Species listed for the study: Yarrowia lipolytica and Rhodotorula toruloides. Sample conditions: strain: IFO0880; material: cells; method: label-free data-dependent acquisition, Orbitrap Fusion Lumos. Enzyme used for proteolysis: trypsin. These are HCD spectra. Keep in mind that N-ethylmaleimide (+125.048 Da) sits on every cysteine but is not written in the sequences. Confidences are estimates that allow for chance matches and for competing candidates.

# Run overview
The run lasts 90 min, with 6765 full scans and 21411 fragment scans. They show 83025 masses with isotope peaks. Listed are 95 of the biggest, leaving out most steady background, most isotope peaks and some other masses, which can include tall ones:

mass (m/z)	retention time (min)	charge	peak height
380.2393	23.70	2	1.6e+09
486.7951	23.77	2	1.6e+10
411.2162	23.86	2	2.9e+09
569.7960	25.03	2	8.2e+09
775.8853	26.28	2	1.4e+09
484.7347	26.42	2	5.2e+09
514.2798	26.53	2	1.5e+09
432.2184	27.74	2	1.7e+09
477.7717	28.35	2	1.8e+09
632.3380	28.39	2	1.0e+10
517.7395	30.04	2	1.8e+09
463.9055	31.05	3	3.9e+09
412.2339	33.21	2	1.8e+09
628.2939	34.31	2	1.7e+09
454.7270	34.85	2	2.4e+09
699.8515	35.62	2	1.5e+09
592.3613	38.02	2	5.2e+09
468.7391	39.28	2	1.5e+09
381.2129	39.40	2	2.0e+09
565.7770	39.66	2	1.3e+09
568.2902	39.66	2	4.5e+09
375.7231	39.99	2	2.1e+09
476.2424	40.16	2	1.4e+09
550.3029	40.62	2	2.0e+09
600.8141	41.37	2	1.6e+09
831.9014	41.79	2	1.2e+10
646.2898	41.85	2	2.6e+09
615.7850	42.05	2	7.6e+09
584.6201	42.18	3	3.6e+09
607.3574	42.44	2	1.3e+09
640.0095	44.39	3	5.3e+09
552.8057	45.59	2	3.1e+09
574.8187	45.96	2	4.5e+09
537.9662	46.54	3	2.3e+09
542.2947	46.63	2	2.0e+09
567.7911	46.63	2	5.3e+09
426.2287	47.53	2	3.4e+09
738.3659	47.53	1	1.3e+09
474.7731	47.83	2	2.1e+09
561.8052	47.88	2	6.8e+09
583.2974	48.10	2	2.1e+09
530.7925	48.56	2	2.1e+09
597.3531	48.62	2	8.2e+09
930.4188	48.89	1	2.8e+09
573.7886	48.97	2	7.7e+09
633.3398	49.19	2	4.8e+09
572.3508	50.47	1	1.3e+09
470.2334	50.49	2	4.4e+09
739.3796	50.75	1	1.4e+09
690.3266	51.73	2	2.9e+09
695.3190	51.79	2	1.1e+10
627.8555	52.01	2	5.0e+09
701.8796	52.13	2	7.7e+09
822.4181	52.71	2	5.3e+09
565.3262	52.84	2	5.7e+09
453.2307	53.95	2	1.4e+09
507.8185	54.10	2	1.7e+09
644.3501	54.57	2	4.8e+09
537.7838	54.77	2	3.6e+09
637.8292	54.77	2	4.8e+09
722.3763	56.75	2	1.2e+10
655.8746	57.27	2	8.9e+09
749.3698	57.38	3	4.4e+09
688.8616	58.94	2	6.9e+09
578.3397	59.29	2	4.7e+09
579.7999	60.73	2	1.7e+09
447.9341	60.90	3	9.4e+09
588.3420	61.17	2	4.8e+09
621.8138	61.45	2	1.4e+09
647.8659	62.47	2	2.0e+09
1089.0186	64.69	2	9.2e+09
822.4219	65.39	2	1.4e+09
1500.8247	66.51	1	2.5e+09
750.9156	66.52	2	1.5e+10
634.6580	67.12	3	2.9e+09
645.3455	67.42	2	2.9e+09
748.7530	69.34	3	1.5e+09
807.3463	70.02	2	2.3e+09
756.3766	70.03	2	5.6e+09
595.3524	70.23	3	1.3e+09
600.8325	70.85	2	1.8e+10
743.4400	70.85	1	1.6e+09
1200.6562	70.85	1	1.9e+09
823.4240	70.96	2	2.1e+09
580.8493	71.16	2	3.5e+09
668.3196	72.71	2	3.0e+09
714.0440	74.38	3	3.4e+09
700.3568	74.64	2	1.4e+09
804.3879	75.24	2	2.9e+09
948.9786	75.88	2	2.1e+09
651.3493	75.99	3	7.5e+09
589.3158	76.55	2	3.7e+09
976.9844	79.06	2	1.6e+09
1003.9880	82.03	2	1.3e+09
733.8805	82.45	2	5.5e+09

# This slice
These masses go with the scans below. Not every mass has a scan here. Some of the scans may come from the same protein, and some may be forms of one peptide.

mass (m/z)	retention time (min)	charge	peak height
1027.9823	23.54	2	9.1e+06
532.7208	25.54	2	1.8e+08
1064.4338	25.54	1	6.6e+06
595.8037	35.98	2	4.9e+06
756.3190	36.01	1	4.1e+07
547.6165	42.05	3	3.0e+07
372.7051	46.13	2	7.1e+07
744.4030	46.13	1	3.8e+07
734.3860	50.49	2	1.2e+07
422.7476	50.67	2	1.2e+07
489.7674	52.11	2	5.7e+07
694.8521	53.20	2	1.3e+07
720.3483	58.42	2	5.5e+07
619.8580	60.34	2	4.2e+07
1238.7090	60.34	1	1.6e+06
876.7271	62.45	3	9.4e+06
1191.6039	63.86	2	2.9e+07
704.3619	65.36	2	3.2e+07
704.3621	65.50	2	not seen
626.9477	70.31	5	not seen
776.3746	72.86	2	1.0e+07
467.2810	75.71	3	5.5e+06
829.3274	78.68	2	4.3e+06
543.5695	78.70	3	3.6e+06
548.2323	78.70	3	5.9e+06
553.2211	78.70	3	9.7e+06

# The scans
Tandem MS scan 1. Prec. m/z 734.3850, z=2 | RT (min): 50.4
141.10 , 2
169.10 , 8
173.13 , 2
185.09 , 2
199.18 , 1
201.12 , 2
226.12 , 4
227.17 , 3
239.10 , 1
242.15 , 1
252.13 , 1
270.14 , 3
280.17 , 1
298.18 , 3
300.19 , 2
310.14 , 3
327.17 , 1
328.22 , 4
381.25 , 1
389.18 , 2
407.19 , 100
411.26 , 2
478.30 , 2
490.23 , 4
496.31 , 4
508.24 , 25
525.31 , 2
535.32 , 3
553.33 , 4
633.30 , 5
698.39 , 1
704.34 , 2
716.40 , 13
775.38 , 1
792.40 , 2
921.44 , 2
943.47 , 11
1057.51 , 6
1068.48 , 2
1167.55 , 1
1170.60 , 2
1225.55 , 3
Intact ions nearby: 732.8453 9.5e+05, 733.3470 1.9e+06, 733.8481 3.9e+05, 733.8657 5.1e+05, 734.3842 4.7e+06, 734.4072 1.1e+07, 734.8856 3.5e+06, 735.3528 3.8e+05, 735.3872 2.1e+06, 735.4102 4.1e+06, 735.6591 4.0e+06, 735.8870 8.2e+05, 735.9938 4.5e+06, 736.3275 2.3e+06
Match: PSIINPAAAPMSNGK, very strong, 99%
Source protein: ATP-citrate synthase (FGENESH: predicted gene_11.31, A0A0K3CJ29)
Peak assignments:
185.09	b2
280.17	b3-H2O
298.18	b3
411.26	b4
525.31	b5
633.30	y6
704.34	y7
775.38	y8
943.47	y10
1057.51	y11
1170.60	y12

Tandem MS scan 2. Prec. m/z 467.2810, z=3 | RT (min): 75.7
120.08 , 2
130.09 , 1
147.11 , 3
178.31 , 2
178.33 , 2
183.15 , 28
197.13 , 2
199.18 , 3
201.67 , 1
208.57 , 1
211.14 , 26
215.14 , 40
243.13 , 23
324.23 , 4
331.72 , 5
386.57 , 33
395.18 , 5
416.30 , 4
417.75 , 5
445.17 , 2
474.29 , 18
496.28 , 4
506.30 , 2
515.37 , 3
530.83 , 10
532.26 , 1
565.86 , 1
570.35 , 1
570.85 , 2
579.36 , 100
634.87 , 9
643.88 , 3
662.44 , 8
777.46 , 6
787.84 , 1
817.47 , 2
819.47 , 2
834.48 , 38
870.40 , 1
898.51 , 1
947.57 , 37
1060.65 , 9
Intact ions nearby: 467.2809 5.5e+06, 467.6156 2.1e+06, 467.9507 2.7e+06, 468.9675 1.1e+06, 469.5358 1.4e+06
Match: IEPLIGDFVRIK, very strong, 99%
Source protein: Cytochrome oxidase complex assembly protein 1-domain containing protein (FGENESH: predicted gene_5.374, A0A0K3CDI0)
Peak assignments:
120.08	imm. F
130.09	y1-NH3
147.11	y1
183.15	internal PL-CO
211.14	internal PL
215.14	a2
243.13	b2
324.23	internal PLI
331.72	y5^2+
386.57	y10^3+
416.30	y3
417.75	y7^2+
474.29	y8^2+
496.28	internal PLIGD
515.37	y4
530.83	y9^2+
570.35	y10-H2O^2+
570.85	y10-NH3^2+
579.36	y10^2+
634.87	y11-H2O^2+
643.88	y11^2+
662.44	y5
777.46	y6
834.48	y7
947.57	y8
1060.65	y9

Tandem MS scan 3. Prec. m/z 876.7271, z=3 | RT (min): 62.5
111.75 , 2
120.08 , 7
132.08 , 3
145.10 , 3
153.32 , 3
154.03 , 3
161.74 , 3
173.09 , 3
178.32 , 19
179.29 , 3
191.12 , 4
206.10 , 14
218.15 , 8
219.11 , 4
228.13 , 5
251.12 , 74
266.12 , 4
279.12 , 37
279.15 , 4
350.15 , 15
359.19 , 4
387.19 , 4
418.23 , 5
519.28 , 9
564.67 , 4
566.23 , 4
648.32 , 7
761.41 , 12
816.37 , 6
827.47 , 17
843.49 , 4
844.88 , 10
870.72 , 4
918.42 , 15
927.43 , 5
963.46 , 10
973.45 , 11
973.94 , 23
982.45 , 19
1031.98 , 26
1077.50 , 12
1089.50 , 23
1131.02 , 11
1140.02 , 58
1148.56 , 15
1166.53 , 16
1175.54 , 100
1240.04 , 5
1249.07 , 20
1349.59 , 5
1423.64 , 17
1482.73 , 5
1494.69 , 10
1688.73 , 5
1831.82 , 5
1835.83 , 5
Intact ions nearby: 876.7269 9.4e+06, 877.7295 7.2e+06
Match: MFATDVQFGHAGSMANSDLETAEAK, very strong, 99%
Source protein: ATP-citrate synthase (FGENESH: predicted gene_11.31, A0A0K3CJ29)
Peak assignments:
120.08	imm. F
145.10	internal AT-CO
173.09	internal AT
191.12	internal FA-CO
218.15	y2
219.11	internal FA
228.13	internal VQ
251.12	a2
266.12	internal GHA
279.12	b2
350.15	b3
387.19	internal ATDV
418.23	y4
519.28	y5
566.23	b5
648.32	y6
761.41	y7
816.37	y16^2+
844.88	y17^2+
870.72	precursor-H2O^3+
918.42	y18^2+
963.46	y9
973.45	y19-H2O^2+
973.94	y19-NH3^2+
982.45	y19^2+
1031.98	y20^2+
1077.50	y10
1089.50	y21^2+
1131.02	y22-H2O^2+
1140.02	y22^2+
1148.56	y11
1166.53	y23-H2O^2+
1175.54	y23^2+
1249.07	y24^2+
1349.59	b13
1423.64	y14
1494.69	y15
1835.83	y18

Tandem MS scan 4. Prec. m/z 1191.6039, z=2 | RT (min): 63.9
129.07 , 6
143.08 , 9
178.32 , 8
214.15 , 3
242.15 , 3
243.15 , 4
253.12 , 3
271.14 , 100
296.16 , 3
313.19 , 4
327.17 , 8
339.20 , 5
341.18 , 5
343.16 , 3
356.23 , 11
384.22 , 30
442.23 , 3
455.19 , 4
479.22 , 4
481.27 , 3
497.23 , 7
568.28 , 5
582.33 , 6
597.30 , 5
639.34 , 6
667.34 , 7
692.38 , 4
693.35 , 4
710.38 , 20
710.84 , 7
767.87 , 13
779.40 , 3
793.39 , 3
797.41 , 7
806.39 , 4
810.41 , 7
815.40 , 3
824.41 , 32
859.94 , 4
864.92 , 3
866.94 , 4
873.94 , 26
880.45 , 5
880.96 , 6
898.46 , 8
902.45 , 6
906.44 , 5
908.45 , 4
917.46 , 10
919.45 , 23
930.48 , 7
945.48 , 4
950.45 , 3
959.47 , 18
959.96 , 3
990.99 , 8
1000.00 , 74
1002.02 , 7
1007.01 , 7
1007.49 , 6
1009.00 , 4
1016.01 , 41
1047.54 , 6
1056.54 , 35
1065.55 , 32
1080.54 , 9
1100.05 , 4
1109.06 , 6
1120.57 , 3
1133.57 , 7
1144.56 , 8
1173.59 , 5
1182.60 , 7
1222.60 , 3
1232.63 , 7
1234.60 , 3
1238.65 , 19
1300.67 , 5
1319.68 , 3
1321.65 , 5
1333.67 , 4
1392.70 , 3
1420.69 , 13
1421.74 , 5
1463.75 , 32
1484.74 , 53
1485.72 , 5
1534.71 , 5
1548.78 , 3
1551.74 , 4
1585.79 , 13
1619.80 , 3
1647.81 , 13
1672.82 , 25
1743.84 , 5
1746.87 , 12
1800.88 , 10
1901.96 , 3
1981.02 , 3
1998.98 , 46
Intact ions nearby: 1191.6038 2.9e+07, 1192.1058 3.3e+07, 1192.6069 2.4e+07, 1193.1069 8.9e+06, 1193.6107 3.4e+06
Match: AAQLPTGASTPSRPQPQDNIVSF, very strong, 99%
Source protein: ATP-citrate synthase (FGENESH: predicted gene_11.31, A0A0K3CJ29)
Peak assignments:
129.07	internal GA
143.08	b2
214.15	internal QL-CO
242.15	internal QL
243.15	a3
253.12	y2
271.14	b3
313.19	internal AQL
327.17	internal PTGA
339.20	internal QLP
343.16	internal DNI
356.23	a4
384.22	b4
442.23	internal DNIV
455.19	internal PQDN
481.27	b5
582.33	b6
639.34	b7
667.34	internal PQDNIV
692.38	b8-H2O
693.35	b8-NH3
710.38	b8
779.40	b9-H2O
797.41	b9
880.45	b10-H2O
898.46	b10
902.45	b18^2+
919.45	y8
959.47	b19^2+
990.99	y19-H2O^2+
1000.00	y19^2+
1007.01	b20-H2O^2+
1007.49	b20-NH3^2+
1016.01	b20^2+
1047.54	y20-H2O^2+
1056.54	y20^2+
1065.55	b21^2+
1100.05	b22-H2O^2+
1109.06	b22^2+
1120.57	y21^2+
1144.56	y10
1182.60	precursor-H2O^2+
1238.65	b13
1300.67	y11
1463.75	b15
1484.74	y13
1585.79	y14
1672.82	y15
1800.88	y17
1998.98	y19

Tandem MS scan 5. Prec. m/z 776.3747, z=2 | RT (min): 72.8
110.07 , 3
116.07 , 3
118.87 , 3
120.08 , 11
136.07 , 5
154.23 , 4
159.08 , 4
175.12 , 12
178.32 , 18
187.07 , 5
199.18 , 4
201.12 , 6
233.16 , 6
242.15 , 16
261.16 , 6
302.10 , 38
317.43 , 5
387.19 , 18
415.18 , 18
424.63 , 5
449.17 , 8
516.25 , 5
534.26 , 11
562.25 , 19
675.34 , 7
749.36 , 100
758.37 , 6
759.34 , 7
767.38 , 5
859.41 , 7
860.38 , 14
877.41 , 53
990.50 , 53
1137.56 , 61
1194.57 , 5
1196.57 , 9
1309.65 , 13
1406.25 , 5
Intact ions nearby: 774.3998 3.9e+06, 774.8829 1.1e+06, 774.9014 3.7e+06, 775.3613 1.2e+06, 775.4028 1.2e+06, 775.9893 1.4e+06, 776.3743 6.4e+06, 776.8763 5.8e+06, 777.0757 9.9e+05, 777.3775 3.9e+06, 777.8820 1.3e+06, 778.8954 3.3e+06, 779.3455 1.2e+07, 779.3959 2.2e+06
Match: ADDIFIQPFNTDR, very strong, 99%
Source protein: ATP-citrate synthase (FGENESH: predicted gene_11.31, A0A0K3CJ29)
Peak assignments:
120.08	imm. F
159.08	a2
175.12	y1
187.07	b2
233.16	internal IF-CO
242.15	internal IQ
261.16	internal IF
302.10	b3
387.19	a4
415.18	b4
534.26	a5
562.25	b5
749.36	y6
859.41	y7-H2O
860.38	y7-NH3
877.41	y7
990.50	y8
1137.56	y9

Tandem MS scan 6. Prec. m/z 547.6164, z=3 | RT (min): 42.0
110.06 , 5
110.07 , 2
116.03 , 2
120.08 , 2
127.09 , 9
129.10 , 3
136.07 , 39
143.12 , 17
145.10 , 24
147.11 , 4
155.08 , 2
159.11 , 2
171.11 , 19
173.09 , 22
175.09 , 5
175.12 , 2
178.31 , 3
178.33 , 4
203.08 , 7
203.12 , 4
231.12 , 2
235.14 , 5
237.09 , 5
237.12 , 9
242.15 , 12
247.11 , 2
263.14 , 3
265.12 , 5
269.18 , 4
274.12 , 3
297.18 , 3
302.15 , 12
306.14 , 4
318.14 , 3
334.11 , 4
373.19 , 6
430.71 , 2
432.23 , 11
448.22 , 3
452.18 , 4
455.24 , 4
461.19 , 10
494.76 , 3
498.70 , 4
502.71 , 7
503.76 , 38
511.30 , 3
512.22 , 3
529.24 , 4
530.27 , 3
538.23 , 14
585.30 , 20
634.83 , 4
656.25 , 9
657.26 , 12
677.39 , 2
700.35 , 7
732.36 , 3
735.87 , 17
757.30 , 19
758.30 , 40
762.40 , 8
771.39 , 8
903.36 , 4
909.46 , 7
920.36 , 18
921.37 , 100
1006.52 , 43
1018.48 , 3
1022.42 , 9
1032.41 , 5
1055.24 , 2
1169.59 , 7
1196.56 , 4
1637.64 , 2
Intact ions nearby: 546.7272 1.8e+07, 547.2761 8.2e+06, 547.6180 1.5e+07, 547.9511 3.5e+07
Match: VAAMVYPFGGHHVQK, very strong, 99%
Source protein: ATP-citrate synthase (FGENESH: predicted gene_11.31, A0A0K3CJ29)
Peak assignments:
110.07	imm. H
120.08	imm. F
129.10	y1-H2O
136.07	imm. Y
143.12	a2
147.11	y1
171.11	b2
242.15	b3
274.12	internal AAM
302.15	internal AMV
373.19	b4
455.24	y8^2+
503.76	y9^2+
511.30	y4
585.30	y10^2+
634.83	y11^2+
700.35	y12^2+
735.87	y13^2+
762.40	y7
771.39	y14^2+
909.46	y8
1006.52	y9
1169.59	y10

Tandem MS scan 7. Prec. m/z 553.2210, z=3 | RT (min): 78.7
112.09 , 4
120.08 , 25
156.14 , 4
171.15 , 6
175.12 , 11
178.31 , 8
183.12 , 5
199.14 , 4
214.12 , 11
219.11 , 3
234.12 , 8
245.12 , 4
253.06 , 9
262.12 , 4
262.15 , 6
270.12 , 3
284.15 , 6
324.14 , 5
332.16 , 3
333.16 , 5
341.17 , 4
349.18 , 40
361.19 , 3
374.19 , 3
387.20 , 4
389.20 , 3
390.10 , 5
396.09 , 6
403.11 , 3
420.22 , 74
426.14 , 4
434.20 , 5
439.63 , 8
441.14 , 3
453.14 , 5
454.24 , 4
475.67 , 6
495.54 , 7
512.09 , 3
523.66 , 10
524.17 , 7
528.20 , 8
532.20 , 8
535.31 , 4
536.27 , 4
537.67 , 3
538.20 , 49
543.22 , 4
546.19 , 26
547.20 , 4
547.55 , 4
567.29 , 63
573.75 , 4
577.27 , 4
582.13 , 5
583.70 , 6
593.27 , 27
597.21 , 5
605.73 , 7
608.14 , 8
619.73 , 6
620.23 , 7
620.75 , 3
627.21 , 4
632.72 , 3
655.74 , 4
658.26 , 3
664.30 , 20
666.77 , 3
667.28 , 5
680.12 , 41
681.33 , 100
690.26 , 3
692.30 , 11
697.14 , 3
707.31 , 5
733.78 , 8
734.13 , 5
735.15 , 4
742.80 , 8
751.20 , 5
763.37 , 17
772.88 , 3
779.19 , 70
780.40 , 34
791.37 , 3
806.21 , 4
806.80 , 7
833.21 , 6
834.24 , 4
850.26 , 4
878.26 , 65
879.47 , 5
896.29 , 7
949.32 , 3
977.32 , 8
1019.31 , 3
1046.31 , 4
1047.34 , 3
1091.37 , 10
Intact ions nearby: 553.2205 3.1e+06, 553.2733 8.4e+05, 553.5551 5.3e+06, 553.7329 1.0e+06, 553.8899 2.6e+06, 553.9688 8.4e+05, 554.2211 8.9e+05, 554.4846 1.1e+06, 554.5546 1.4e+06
Match: CPDADVVVNFASSR with an iron(III) ion in place of three protons (+52.911 Da) (unlocalised), strong, 90%
Source protein: ATP-citrate synthase (FGENESH: predicted gene_11.31, A0A0K3CJ29)
Peak assignments:
112.09	imm. R-NH3
120.08	imm. F
171.15	internal VV-CO
175.12	y1
199.14	internal VV
214.12	internal VN
219.11	internal FA
234.12	internal NF-CO
245.12	y2-NH3
262.12	internal NF
262.15	y2
284.15	y5^2+
332.16	y3-NH3
333.16	internal NFA
341.17	y6^2+
349.18	y3
361.19	internal VNF
420.22	y4
441.14	b3
547.55	precursor-NH3^3+
567.29	y5
573.75	y10^2+
658.26	y12-NH3^2+
664.30	y6-NH3
666.77	y12^2+
667.28	y12^2+ isotope
680.12	b5
681.33	y6
751.20	a6
763.37	y7-NH3
779.19	b6
780.40	y7
850.26	a7
878.26	b7
879.47	y8
977.32	b8
1091.37	b9

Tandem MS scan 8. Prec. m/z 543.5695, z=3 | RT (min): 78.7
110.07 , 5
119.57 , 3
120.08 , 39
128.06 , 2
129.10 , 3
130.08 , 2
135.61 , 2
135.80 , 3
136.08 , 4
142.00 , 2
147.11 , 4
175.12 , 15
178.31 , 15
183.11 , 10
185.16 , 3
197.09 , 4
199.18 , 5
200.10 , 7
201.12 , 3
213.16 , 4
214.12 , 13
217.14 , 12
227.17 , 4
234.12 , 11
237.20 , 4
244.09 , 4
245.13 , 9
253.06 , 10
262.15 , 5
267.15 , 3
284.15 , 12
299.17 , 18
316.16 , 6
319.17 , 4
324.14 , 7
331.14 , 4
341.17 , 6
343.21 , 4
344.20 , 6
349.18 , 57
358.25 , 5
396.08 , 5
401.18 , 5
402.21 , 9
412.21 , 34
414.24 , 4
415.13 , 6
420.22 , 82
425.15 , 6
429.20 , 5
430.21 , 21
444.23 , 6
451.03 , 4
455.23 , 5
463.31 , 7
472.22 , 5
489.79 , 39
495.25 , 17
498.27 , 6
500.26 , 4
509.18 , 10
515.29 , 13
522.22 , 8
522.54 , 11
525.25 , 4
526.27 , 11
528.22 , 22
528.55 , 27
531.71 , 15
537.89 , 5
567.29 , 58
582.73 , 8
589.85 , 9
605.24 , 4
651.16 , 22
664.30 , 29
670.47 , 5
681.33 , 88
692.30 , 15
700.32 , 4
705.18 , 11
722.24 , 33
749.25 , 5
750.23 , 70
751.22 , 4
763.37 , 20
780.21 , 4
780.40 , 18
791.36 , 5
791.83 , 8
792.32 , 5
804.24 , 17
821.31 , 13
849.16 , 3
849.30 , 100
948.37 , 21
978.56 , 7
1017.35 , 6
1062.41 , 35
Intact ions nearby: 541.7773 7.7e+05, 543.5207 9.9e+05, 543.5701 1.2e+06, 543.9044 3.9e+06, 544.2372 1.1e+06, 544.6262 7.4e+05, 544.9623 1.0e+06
Against scan 7, this peptide measures about 28.95 Da lighter. The peaks in common include scan 7's y2, y3, y4, y5, y5^2+, y6, y6^2+ and y7. Moved by the same mass: that scan's b5 to 651.16, b6 to 750.23, b7 to 849.30, b8 to 948.37, b9 to 1062.41.
Match: CPDADVVVNFASSR with an aluminium ion in place of three protons (+23.958 Da) (unlocalised), strong, 90%
Source protein: ATP-citrate synthase (FGENESH: predicted gene_11.31, A0A0K3CJ29)
Peak assignments:
120.08	imm. F
175.12	y1
214.12	internal VN
262.15	y2
284.15	y5^2+
341.17	y6^2+
349.18	y3
402.21	y4-H2O
420.22	y4
537.89	precursor-NH3^3+
567.29	y5
651.16	b5
664.30	y6-NH3
681.33	y6
722.24	a6
750.23	b6
763.37	y7-NH3
780.40	y7
821.31	a7
849.30	b7
948.37	b8
1062.41	b9

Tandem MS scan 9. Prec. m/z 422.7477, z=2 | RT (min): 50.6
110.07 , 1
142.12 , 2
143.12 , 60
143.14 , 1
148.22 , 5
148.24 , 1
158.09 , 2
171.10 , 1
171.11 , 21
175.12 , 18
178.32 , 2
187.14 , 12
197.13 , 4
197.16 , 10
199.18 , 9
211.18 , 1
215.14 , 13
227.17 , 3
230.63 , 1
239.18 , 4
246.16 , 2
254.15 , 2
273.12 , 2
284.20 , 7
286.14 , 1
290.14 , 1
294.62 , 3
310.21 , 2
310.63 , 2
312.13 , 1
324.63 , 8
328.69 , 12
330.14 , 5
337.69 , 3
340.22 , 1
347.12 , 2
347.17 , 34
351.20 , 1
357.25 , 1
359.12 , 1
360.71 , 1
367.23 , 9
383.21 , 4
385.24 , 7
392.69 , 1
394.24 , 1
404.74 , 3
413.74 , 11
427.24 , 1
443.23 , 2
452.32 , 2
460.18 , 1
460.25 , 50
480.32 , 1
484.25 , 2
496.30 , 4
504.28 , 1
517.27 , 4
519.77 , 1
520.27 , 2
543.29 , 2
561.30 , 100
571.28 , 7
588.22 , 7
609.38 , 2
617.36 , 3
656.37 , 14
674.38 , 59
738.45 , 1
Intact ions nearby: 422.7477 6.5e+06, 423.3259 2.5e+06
Match: GLLTIGDR, very strong, 99%
Source protein: ATP-citrate synthase (FGENESH: predicted gene_11.31, A0A0K3CJ29)
Peak assignments:
143.12	a2
158.09	y1-NH3
171.11	b2
175.12	y1
187.14	internal LT-CO
197.13	internal LT-H2O
199.18	internal LL-CO
215.14	internal LT
227.17	internal LL
230.63	y4^2+
273.12	y2-NH3
284.20	b3
290.14	y2
328.69	y6-H2O^2+
330.14	y3-NH3
337.69	y6^2+
347.17	y3
357.25	a4
367.23	b4-H2O
385.24	b4
413.74	precursor-H2O^2+
443.23	y4-NH3
460.25	y4
480.32	b5-H2O
543.29	y5-H2O
561.30	y5
656.37	y6-H2O
674.38	y6

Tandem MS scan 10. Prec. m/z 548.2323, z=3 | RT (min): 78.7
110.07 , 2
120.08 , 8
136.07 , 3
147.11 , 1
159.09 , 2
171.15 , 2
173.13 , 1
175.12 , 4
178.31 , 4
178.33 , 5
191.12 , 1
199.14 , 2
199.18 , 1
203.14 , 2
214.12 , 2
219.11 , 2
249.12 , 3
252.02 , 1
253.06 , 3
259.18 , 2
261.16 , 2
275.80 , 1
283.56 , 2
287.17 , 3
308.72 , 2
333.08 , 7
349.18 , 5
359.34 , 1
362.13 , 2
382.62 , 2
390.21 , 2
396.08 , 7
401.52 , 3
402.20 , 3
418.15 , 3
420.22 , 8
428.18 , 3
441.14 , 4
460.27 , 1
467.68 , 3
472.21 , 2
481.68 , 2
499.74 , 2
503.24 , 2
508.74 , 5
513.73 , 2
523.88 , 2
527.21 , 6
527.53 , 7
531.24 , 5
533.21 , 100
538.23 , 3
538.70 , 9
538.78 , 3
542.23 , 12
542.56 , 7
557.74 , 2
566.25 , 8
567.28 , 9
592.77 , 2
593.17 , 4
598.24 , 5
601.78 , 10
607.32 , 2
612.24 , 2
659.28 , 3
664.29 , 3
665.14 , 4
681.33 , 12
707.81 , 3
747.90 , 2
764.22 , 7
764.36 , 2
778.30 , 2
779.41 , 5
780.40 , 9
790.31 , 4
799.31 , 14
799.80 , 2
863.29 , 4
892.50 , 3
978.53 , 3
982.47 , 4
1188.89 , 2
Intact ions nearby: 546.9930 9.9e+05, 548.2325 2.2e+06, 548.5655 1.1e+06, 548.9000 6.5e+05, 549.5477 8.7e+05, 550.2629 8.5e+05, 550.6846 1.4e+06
Compared with scan 8, the neutral mass is about 13.99 Da heavier. Shared peaks include that scan's y1, y3, y4, y5, y6 and y7. Moved by the same mass: scan 8's b5 to 665.14, b6 to 764.22, b7 to 863.29.
Match: CPDADVVVNFASSR with a calcium ion in place of two protons (+37.947 Da) (unlocalised), strong, 90%
Source protein: ATP-citrate synthase (FGENESH: predicted gene_11.31, A0A0K3CJ29)
Peak assignments:
120.08	imm. F
175.12	y1
349.18	y3
401.52	y11^3+
420.22	y4
441.14	b3
472.21	y13^3+
542.23	precursor-H2O^3+
542.56	precursor-NH3^3+
557.74	y10-NH3^2+
566.25	y10^2+
567.28	y5
592.77	y11-H2O^2+
601.78	y11^2+
659.28	y12^2+
664.29	y6-NH3
665.14	b5
681.33	y6
707.81	y13^2+
764.22	b6
780.40	y7
863.29	b7
978.53	y9

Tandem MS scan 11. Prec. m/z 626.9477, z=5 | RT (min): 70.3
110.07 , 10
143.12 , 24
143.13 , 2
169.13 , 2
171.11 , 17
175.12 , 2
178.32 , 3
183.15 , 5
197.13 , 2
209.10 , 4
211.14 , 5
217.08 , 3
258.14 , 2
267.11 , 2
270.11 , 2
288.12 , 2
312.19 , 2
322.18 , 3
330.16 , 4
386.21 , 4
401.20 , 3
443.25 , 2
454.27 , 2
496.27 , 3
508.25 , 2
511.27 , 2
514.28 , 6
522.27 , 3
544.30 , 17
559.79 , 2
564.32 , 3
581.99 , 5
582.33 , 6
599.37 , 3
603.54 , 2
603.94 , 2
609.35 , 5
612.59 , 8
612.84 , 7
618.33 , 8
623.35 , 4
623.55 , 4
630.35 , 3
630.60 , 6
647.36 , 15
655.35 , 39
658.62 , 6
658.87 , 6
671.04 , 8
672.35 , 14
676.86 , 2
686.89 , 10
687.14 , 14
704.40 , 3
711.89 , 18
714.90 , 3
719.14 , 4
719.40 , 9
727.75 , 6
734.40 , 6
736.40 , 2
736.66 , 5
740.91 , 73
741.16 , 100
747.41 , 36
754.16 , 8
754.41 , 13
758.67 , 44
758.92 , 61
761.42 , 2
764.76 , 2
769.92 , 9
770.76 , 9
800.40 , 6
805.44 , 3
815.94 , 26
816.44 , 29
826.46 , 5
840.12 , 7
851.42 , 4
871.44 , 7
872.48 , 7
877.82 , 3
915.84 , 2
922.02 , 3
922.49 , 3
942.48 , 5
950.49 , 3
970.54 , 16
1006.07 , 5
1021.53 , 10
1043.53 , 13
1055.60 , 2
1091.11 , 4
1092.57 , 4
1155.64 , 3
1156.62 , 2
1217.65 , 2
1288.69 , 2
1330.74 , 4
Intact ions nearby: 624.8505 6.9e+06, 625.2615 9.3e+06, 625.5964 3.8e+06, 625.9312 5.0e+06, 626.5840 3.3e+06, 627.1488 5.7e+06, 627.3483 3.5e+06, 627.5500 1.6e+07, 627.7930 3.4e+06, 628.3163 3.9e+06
Match: VASELLAHEAVAPVLHAIPAQIEQRPSQR, very strong, 99%
Source protein: BY PROTMAP: gi|342319019|gb|EGU10971.1| Proteophosphoglycan ppg4 [Rhodotorula glutinis ATCC 204091] (FGENESH: predicted gene_14.104, A0A0K3CNX1)
Peak assignments:
110.07	imm. H
143.12	a2
171.11	b2
175.12	y1
258.14	b3
270.11	internal ASE-H2O
288.12	internal ASE
322.18	y5^2+
330.16	internal SEL
386.21	y6^2+
401.20	internal ASEL
443.25	internal SELL
511.27	b10^2+
544.30	y14^3+
581.99	y15^3+
582.33	y15^3+ isotope
623.35	precursor-H2O^5+
623.55	precursor-NH3^5+
647.36	y17^3+
655.35	y11^2+
671.04	y18^3+
711.89	y12^2+
727.75	y20^3+
747.41	y13^2+
770.76	y21^3+
815.94	y14^2+
816.44	y22^3+
840.12	y23^3+
872.48	y15^2+
877.82	y24^3+
922.02	y16^2+
950.49	b9
970.54	y17^2+
1006.07	y18^2+
1021.53	b10
1055.60	y19^2+
1091.11	y20^2+
1155.64	y21^2+
1288.69	b13

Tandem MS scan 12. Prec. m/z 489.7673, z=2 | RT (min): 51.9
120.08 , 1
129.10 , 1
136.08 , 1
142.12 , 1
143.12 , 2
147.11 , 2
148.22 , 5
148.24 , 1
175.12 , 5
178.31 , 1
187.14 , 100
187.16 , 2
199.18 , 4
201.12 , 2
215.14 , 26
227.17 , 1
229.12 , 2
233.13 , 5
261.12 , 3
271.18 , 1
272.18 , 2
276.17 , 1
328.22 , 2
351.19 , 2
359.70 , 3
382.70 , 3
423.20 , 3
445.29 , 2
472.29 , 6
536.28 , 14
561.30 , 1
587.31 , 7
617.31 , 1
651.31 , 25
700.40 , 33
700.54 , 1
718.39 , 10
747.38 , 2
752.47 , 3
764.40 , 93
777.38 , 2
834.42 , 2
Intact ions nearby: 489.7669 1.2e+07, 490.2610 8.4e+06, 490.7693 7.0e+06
Match: TILDLM(ox)TR, very strong, 99%
Source protein: ATP-citrate synthase (FGENESH: predicted gene_11.31, A0A0K3CJ29)
Peak assignments:
175.12	y1
187.14	a2
199.18	internal IL-CO
201.12	internal LD-CO
215.14	b2
227.17	internal IL
229.12	internal LD
276.17	y2
328.22	b3
382.70	y6^2+
423.20	y3
472.29	y4-CH4SO
536.28	y4
587.31	y5-CH4SO
651.31	y5
700.40	y6-CH4SO
764.40	y6

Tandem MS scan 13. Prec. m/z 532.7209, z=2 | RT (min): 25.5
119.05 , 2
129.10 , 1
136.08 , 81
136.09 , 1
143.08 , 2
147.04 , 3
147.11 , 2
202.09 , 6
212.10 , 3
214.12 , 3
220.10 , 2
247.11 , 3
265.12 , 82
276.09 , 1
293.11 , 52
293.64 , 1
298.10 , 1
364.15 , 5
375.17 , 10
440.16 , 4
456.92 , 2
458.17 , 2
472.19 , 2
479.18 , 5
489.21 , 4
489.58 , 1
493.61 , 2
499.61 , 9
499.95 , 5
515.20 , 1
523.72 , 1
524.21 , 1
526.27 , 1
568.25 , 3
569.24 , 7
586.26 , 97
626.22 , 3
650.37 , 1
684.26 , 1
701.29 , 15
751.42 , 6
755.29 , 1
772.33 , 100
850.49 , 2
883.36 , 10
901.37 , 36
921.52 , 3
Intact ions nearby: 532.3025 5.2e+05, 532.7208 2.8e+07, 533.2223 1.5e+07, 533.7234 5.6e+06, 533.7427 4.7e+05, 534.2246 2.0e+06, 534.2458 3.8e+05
Match: YEADPNCK, very strong, 99%
Source protein: ATP-citrate synthase (FGENESH: predicted gene_11.31, A0A0K3CJ29)
Peak assignments:
129.10	y1-H2O
136.08	imm. Y
147.11	y1
212.10	internal PN
265.12	a2
293.11	b2
293.64	y4^2+
364.15	b3
375.17	y2
440.16	internal PNC
472.19	y3-NH3
479.18	b4
489.21	y3
523.72	precursor-H2O^2+
524.21	precursor-NH3^2+
568.25	y4-H2O
569.24	y4-NH3
586.26	y4
684.26	y5-NH3
701.29	y5
772.33	y6
883.36	y7-H2O
901.37	y7

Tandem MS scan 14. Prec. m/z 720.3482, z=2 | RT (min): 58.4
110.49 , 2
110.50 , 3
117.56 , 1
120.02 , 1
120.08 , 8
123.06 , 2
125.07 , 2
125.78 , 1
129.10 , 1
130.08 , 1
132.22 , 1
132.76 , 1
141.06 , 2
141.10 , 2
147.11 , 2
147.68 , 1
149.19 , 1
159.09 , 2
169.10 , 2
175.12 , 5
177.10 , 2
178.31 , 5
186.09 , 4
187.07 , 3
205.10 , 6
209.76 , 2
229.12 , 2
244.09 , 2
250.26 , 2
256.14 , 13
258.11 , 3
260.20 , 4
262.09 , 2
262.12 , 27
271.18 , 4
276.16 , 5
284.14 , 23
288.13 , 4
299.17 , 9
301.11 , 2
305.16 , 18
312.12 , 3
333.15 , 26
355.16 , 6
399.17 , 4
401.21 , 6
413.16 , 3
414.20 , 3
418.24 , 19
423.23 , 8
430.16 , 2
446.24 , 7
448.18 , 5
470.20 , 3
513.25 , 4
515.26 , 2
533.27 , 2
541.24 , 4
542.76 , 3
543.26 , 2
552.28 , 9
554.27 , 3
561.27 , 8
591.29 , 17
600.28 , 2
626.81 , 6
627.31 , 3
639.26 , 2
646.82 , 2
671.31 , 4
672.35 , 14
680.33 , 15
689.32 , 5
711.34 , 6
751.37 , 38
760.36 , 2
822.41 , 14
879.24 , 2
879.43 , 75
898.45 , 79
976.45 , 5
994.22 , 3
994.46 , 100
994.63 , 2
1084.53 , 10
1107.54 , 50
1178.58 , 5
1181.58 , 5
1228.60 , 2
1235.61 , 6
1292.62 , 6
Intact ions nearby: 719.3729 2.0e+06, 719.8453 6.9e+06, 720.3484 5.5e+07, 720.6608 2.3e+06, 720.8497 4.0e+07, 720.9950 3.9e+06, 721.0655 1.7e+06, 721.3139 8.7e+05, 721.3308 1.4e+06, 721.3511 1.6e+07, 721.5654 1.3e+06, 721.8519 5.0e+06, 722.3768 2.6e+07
Match: FGGALDGAAQEFTR, very strong, 99%
Source protein: ATP-citrate synthase (FGENESH: predicted gene_11.31, A0A0K3CJ29)
Peak assignments:
120.08	imm. F
175.12	y1
177.10	a2
186.09	internal GGA
205.10	b2
229.12	internal LD
244.09	internal DGA
262.12	b3
276.16	y2
299.17	internal GGAL
305.16	a4
333.15	b4
418.24	a5
423.23	y3
446.24	b5
533.27	a6
543.26	b6-H2O
552.28	y4
554.27	y10^2+
561.27	b6
600.28	b7-H2O
646.82	y13^2+
671.31	b8-H2O
680.33	y5
689.32	b8
711.34	precursor-H2O^2+
751.37	y6
760.36	b9
822.41	y7
879.43	y8
976.45	y9-H2O
994.46	y9
1107.54	y10
1178.58	y11
1235.61	y12
1292.62	y13
Likely co-fragmented peptide: ADAPWPEPAEDLK/2 at m/z 719.85, with y1 147.11, b2 187.07, b3 258.11, y2 260.20, b5 541.24, y6 672.35, y8 898.45, y9 1084.53, y10 1181.58

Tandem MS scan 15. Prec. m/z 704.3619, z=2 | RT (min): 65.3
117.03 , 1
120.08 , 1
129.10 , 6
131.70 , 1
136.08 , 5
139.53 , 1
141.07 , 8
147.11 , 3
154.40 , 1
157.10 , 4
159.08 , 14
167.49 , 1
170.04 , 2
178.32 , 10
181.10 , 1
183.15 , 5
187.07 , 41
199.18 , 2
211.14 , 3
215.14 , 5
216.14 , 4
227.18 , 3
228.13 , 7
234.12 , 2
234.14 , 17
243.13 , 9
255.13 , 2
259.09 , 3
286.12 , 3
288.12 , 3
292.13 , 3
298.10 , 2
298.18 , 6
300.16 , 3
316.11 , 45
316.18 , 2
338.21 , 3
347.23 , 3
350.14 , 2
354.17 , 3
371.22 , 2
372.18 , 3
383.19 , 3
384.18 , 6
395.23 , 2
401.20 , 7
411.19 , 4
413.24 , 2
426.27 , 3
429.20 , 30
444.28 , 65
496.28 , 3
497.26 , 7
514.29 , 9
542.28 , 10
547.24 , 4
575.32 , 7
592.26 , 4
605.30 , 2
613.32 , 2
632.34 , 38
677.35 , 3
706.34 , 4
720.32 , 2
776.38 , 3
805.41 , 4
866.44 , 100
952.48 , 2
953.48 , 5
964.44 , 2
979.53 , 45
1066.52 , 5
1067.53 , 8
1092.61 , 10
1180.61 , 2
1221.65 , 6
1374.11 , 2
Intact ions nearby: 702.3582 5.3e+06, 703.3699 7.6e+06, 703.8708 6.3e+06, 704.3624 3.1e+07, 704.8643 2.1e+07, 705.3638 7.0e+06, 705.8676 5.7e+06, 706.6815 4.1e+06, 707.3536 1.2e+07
Match: GQ(deam)ELLYAGMPISK, very strong, 98%
Source protein: ATP-citrate synthase (FGENESH: predicted gene_11.31, A0A0K3CJ29)
Peak assignments:
129.10	y1-H2O
136.08	imm. Y
147.11	y1
159.08	a2
170.04	b2-NH3
183.15	internal PI-CO
187.07	b2
199.18	internal LL-CO
211.14	internal PI
215.14	internal EL-CO
216.14	y2-H2O
227.18	internal LL
234.14	y2
243.13	internal EL
259.09	internal Q(deam)E
286.12	internal GMP
288.12	a3
292.13	internal YAG
298.10	b3-H2O
298.18	internal PIS
316.11	b3
347.23	y3
354.17	internal Q(deam)EL-H2O
372.18	internal Q(deam)EL
401.20	a4
411.19	b4-H2O
426.27	y4-H2O
429.20	b4
444.28	y4
514.29	a5
542.28	b5
575.32	y5
632.34	y6
776.38	b7
866.44	y8
964.44	b9
979.53	y9
1092.61	y10
1221.65	y11

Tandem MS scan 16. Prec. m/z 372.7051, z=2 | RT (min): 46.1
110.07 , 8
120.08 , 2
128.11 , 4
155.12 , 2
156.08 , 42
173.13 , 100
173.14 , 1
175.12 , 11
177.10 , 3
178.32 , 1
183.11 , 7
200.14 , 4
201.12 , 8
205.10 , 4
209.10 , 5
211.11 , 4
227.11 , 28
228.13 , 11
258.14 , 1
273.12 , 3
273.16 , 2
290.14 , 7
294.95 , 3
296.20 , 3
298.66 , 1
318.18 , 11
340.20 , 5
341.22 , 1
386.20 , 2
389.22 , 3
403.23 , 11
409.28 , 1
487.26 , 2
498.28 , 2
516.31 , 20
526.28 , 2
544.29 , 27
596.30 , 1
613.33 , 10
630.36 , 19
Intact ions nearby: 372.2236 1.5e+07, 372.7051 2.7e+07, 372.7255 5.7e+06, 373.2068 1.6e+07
Match: SIGFIAH, very strong, 98%
Source protein: ATP-citrate synthase (FGENESH: predicted gene_11.31, A0A0K3CJ29)
Peak assignments:
110.07	imm. H
120.08	imm. F
156.08	y1
173.13	a2
177.10	internal GF-CO
183.11	b2-H2O
201.12	b2
205.10	internal GF
209.10	y2-H2O
227.11	y2
258.14	b3
318.18	internal IGF
340.20	y3
389.22	internal GFIA
487.26	y4
544.29	y5

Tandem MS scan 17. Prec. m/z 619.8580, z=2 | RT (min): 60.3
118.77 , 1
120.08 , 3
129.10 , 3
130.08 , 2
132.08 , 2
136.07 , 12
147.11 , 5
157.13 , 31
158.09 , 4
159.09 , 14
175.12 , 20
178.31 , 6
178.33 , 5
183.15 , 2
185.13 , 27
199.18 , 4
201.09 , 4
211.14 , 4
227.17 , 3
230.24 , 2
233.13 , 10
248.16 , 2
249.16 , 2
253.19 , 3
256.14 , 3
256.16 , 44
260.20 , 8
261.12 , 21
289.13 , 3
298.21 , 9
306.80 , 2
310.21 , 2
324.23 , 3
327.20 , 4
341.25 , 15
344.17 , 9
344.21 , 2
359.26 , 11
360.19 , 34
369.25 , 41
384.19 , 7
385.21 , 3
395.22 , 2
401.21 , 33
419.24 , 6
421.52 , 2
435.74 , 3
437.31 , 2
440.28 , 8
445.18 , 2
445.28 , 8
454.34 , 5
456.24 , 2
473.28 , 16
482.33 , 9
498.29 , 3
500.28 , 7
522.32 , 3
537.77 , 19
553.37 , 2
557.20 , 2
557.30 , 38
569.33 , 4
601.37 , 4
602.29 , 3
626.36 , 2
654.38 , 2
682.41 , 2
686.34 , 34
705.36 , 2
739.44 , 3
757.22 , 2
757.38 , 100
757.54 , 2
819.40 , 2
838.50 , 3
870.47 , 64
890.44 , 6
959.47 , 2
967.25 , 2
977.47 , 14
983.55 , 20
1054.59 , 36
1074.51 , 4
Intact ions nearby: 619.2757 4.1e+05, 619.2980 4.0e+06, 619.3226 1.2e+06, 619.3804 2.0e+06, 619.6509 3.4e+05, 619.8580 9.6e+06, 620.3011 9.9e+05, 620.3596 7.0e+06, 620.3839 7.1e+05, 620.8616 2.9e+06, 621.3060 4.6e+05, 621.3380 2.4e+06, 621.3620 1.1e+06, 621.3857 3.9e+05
Match: AIALIAEGVPER, very strong, 99%
Source protein: ATP-citrate synthase (FGENESH: predicted gene_11.31, A0A0K3CJ29)
Peak assignments:
157.13	a2
158.09	y1-NH3
175.12	y1
185.13	b2
199.18	internal LI-CO
201.09	internal AE
227.17	internal LI
256.16	b3
298.21	internal IAL
341.25	a4
369.25	b4
384.19	y3-NH3
401.21	y3
435.74	y8^2+
454.34	a5
482.33	b5
500.28	y4
553.37	b6
557.30	y5
682.41	b7
686.34	y6
739.44	b8
757.38	y7
838.50	b9
870.47	y8
983.55	y9
1054.59	y10

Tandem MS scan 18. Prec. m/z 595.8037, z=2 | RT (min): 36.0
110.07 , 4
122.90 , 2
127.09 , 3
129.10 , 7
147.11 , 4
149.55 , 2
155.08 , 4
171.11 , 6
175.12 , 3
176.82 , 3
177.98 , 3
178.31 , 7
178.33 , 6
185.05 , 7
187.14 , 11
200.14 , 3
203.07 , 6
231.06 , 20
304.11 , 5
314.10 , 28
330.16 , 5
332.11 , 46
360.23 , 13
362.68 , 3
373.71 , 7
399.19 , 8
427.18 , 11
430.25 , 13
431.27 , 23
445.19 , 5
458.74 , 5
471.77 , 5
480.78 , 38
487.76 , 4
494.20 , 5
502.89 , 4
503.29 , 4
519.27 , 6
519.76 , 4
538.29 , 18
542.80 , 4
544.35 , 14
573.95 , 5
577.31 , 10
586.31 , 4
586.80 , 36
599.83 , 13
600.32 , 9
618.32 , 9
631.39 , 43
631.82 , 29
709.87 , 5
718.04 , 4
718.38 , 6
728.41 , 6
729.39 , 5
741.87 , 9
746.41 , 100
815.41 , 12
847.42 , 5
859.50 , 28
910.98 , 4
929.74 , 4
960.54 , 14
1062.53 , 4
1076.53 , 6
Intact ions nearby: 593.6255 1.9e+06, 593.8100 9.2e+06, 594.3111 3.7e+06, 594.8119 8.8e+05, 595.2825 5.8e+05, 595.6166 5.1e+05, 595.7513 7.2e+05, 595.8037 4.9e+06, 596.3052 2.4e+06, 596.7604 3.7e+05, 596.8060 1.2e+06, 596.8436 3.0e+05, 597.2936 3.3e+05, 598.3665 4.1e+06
Match: DDTIDSLAGRK, very strong, 99%
Source protein: Glutaredoxin-like protein (AAT19DRAFT_13821, A0A2T0A9Y7)
Peak assignments:
129.10	y1-H2O
147.11	y1
203.07	a2
231.06	b2
304.11	a3
314.10	b3-H2O
330.16	internal DTI
332.11	b3
360.23	y3
373.71	y7^2+
427.18	b4-H2O
430.25	y8^2+
431.27	y4
445.19	b4
471.77	y9-H2O^2+
480.78	y9^2+
538.29	y10^2+
544.35	y5
586.80	precursor-H2O^2+
631.39	y6
728.41	y7-H2O
729.39	y7-NH3
746.41	y7
859.50	y8
960.54	y9

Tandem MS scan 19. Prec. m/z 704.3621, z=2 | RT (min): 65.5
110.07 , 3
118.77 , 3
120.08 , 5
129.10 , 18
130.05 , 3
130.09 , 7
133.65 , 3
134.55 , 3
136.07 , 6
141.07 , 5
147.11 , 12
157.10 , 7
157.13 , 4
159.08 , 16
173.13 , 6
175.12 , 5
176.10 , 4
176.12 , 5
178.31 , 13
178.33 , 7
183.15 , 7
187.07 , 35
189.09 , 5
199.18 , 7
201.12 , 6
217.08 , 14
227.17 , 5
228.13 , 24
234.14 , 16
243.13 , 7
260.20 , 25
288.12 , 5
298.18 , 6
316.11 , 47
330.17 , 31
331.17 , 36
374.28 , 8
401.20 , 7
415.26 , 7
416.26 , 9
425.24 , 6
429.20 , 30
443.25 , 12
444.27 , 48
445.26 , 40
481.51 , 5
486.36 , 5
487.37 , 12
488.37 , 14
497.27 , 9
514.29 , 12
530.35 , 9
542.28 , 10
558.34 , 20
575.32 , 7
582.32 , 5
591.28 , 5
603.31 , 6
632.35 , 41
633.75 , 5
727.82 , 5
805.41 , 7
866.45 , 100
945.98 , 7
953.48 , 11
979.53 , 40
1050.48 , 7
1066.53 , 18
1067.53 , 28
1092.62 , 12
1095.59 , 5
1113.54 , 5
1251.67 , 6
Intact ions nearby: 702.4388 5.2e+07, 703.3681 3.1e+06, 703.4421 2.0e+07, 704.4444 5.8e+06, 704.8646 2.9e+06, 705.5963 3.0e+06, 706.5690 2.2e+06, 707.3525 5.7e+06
The same precursor as scan 15 and at about the same time. Recurring here: that scan's y1, y2, y4, y5, y6, y8, y9 and y10.
Match: GQ(deam)ELLYAGMPISK, very strong, 99%
Source protein: ATP-citrate synthase (FGENESH: predicted gene_11.31, A0A0K3CJ29)
Peak assignments:
129.10	y1-H2O
130.09	y1-NH3
136.07	imm. Y
147.11	y1
159.08	a2
173.13	internal IS-CO
187.07	b2
199.18	internal LL-CO
201.12	internal IS
227.17	internal LL
234.14	y2
243.13	internal EL
288.12	a3
298.18	internal PIS
316.11	b3
401.20	a4
429.20	b4
444.27	y4
514.29	a5
542.28	b5
575.32	y5
632.35	y6
866.45	y8
979.53	y9
1092.62	y10

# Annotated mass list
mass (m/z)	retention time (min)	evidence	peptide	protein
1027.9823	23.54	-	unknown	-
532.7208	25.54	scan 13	YEADPNCK	ATP-citrate synthase (A0A0K3CJ29)
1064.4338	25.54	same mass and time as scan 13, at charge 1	YEADPNCK	ATP-citrate synthase (A0A0K3CJ29)
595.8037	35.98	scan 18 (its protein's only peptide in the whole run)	DDTIDSLAGRK	Glutaredoxin-like protein (A0A2T0A9Y7) (rests on one peptide)
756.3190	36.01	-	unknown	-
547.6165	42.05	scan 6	VAAMVYPFGGHHVQK	ATP-citrate synthase (A0A0K3CJ29)
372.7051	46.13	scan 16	SIGFIAH	ATP-citrate synthase (A0A0K3CJ29)
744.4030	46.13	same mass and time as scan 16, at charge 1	SIGFIAH	ATP-citrate synthase (A0A0K3CJ29)
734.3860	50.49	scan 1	PSIINPAAAPMSNGK	ATP-citrate synthase (A0A0K3CJ29)
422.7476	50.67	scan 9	GLLTIGDR	ATP-citrate synthase (A0A0K3CJ29)
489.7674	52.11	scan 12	TILDLM(ox)TR	ATP-citrate synthase (A0A0K3CJ29)
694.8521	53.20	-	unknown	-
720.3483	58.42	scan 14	FGGALDGAAQEFTR	ATP-citrate synthase (A0A0K3CJ29)
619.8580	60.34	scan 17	AIALIAEGVPER	ATP-citrate synthase (A0A0K3CJ29)
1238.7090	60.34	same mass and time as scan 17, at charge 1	AIALIAEGVPER	ATP-citrate synthase (A0A0K3CJ29)
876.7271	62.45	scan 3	MFATDVQFGHAGSMANSDLETAEAK	ATP-citrate synthase (A0A0K3CJ29)
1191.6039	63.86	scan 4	AAQLPTGASTPSRPQPQDNIVSF	ATP-citrate synthase (A0A0K3CJ29)
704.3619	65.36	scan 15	GQ(deam)ELLYAGMPISK	ATP-citrate synthase (A0A0K3CJ29)
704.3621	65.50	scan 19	GQ(deam)ELLYAGMPISK	ATP-citrate synthase (A0A0K3CJ29)
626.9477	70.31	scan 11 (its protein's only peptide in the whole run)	VASELLAHEAVAPVLHAIPAQIEQRPSQR	BY PROTMAP: gi|342319019|gb|EGU10971.1| Proteophosphoglycan ppg4 [Rhodotorula glutinis ATCC 204091] (A0A0K3CNX1) (rests on one peptide)
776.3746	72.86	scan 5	ADDIFIQPFNTDR	ATP-citrate synthase (A0A0K3CJ29)
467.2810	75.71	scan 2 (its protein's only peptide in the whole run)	IEPLIGDFVRIK	Cytochrome oxidase complex assembly protein 1-domain containing protein (A0A0K3CDI0) (rests on one peptide)
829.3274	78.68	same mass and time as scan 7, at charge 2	CPDADVVVNFASSR with an iron(III) ion in place of three protons (+52.911 Da); the site is not settled	ATP-citrate synthase (A0A0K3CJ29)
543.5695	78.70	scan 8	CPDADVVVNFASSR, carrying an aluminium ion in place of three protons (+23.958 Da) at an undetermined site	ATP-citrate synthase (A0A0K3CJ29)
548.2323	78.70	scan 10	CPDADVVVNFASSR, carrying a calcium ion in place of two protons (+37.947 Da) at an undetermined site	ATP-citrate synthase (A0A0K3CJ29)
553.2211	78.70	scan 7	CPDADVVVNFASSR, carrying an iron(III) ion in place of three protons (+52.911 Da) at an undetermined site	ATP-citrate synthase (A0A0K3CJ29)

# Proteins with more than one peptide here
- Scans 1, 3, 4, 5, 6, 7, 8, 9, 10, 12, 13, 14, 15, 16, 17 and 19: 13 peptides of ATP-citrate synthase (FGENESH: predicted gene_11.31, A0A0K3CJ29). These scans cover residues 261-275, 370-377, 504-526, 576-590, 613-626, 643-654, 754-761, 801-825, 899-911, 977-998, 1116-1122 and 1138-1150 of its 1157 residues.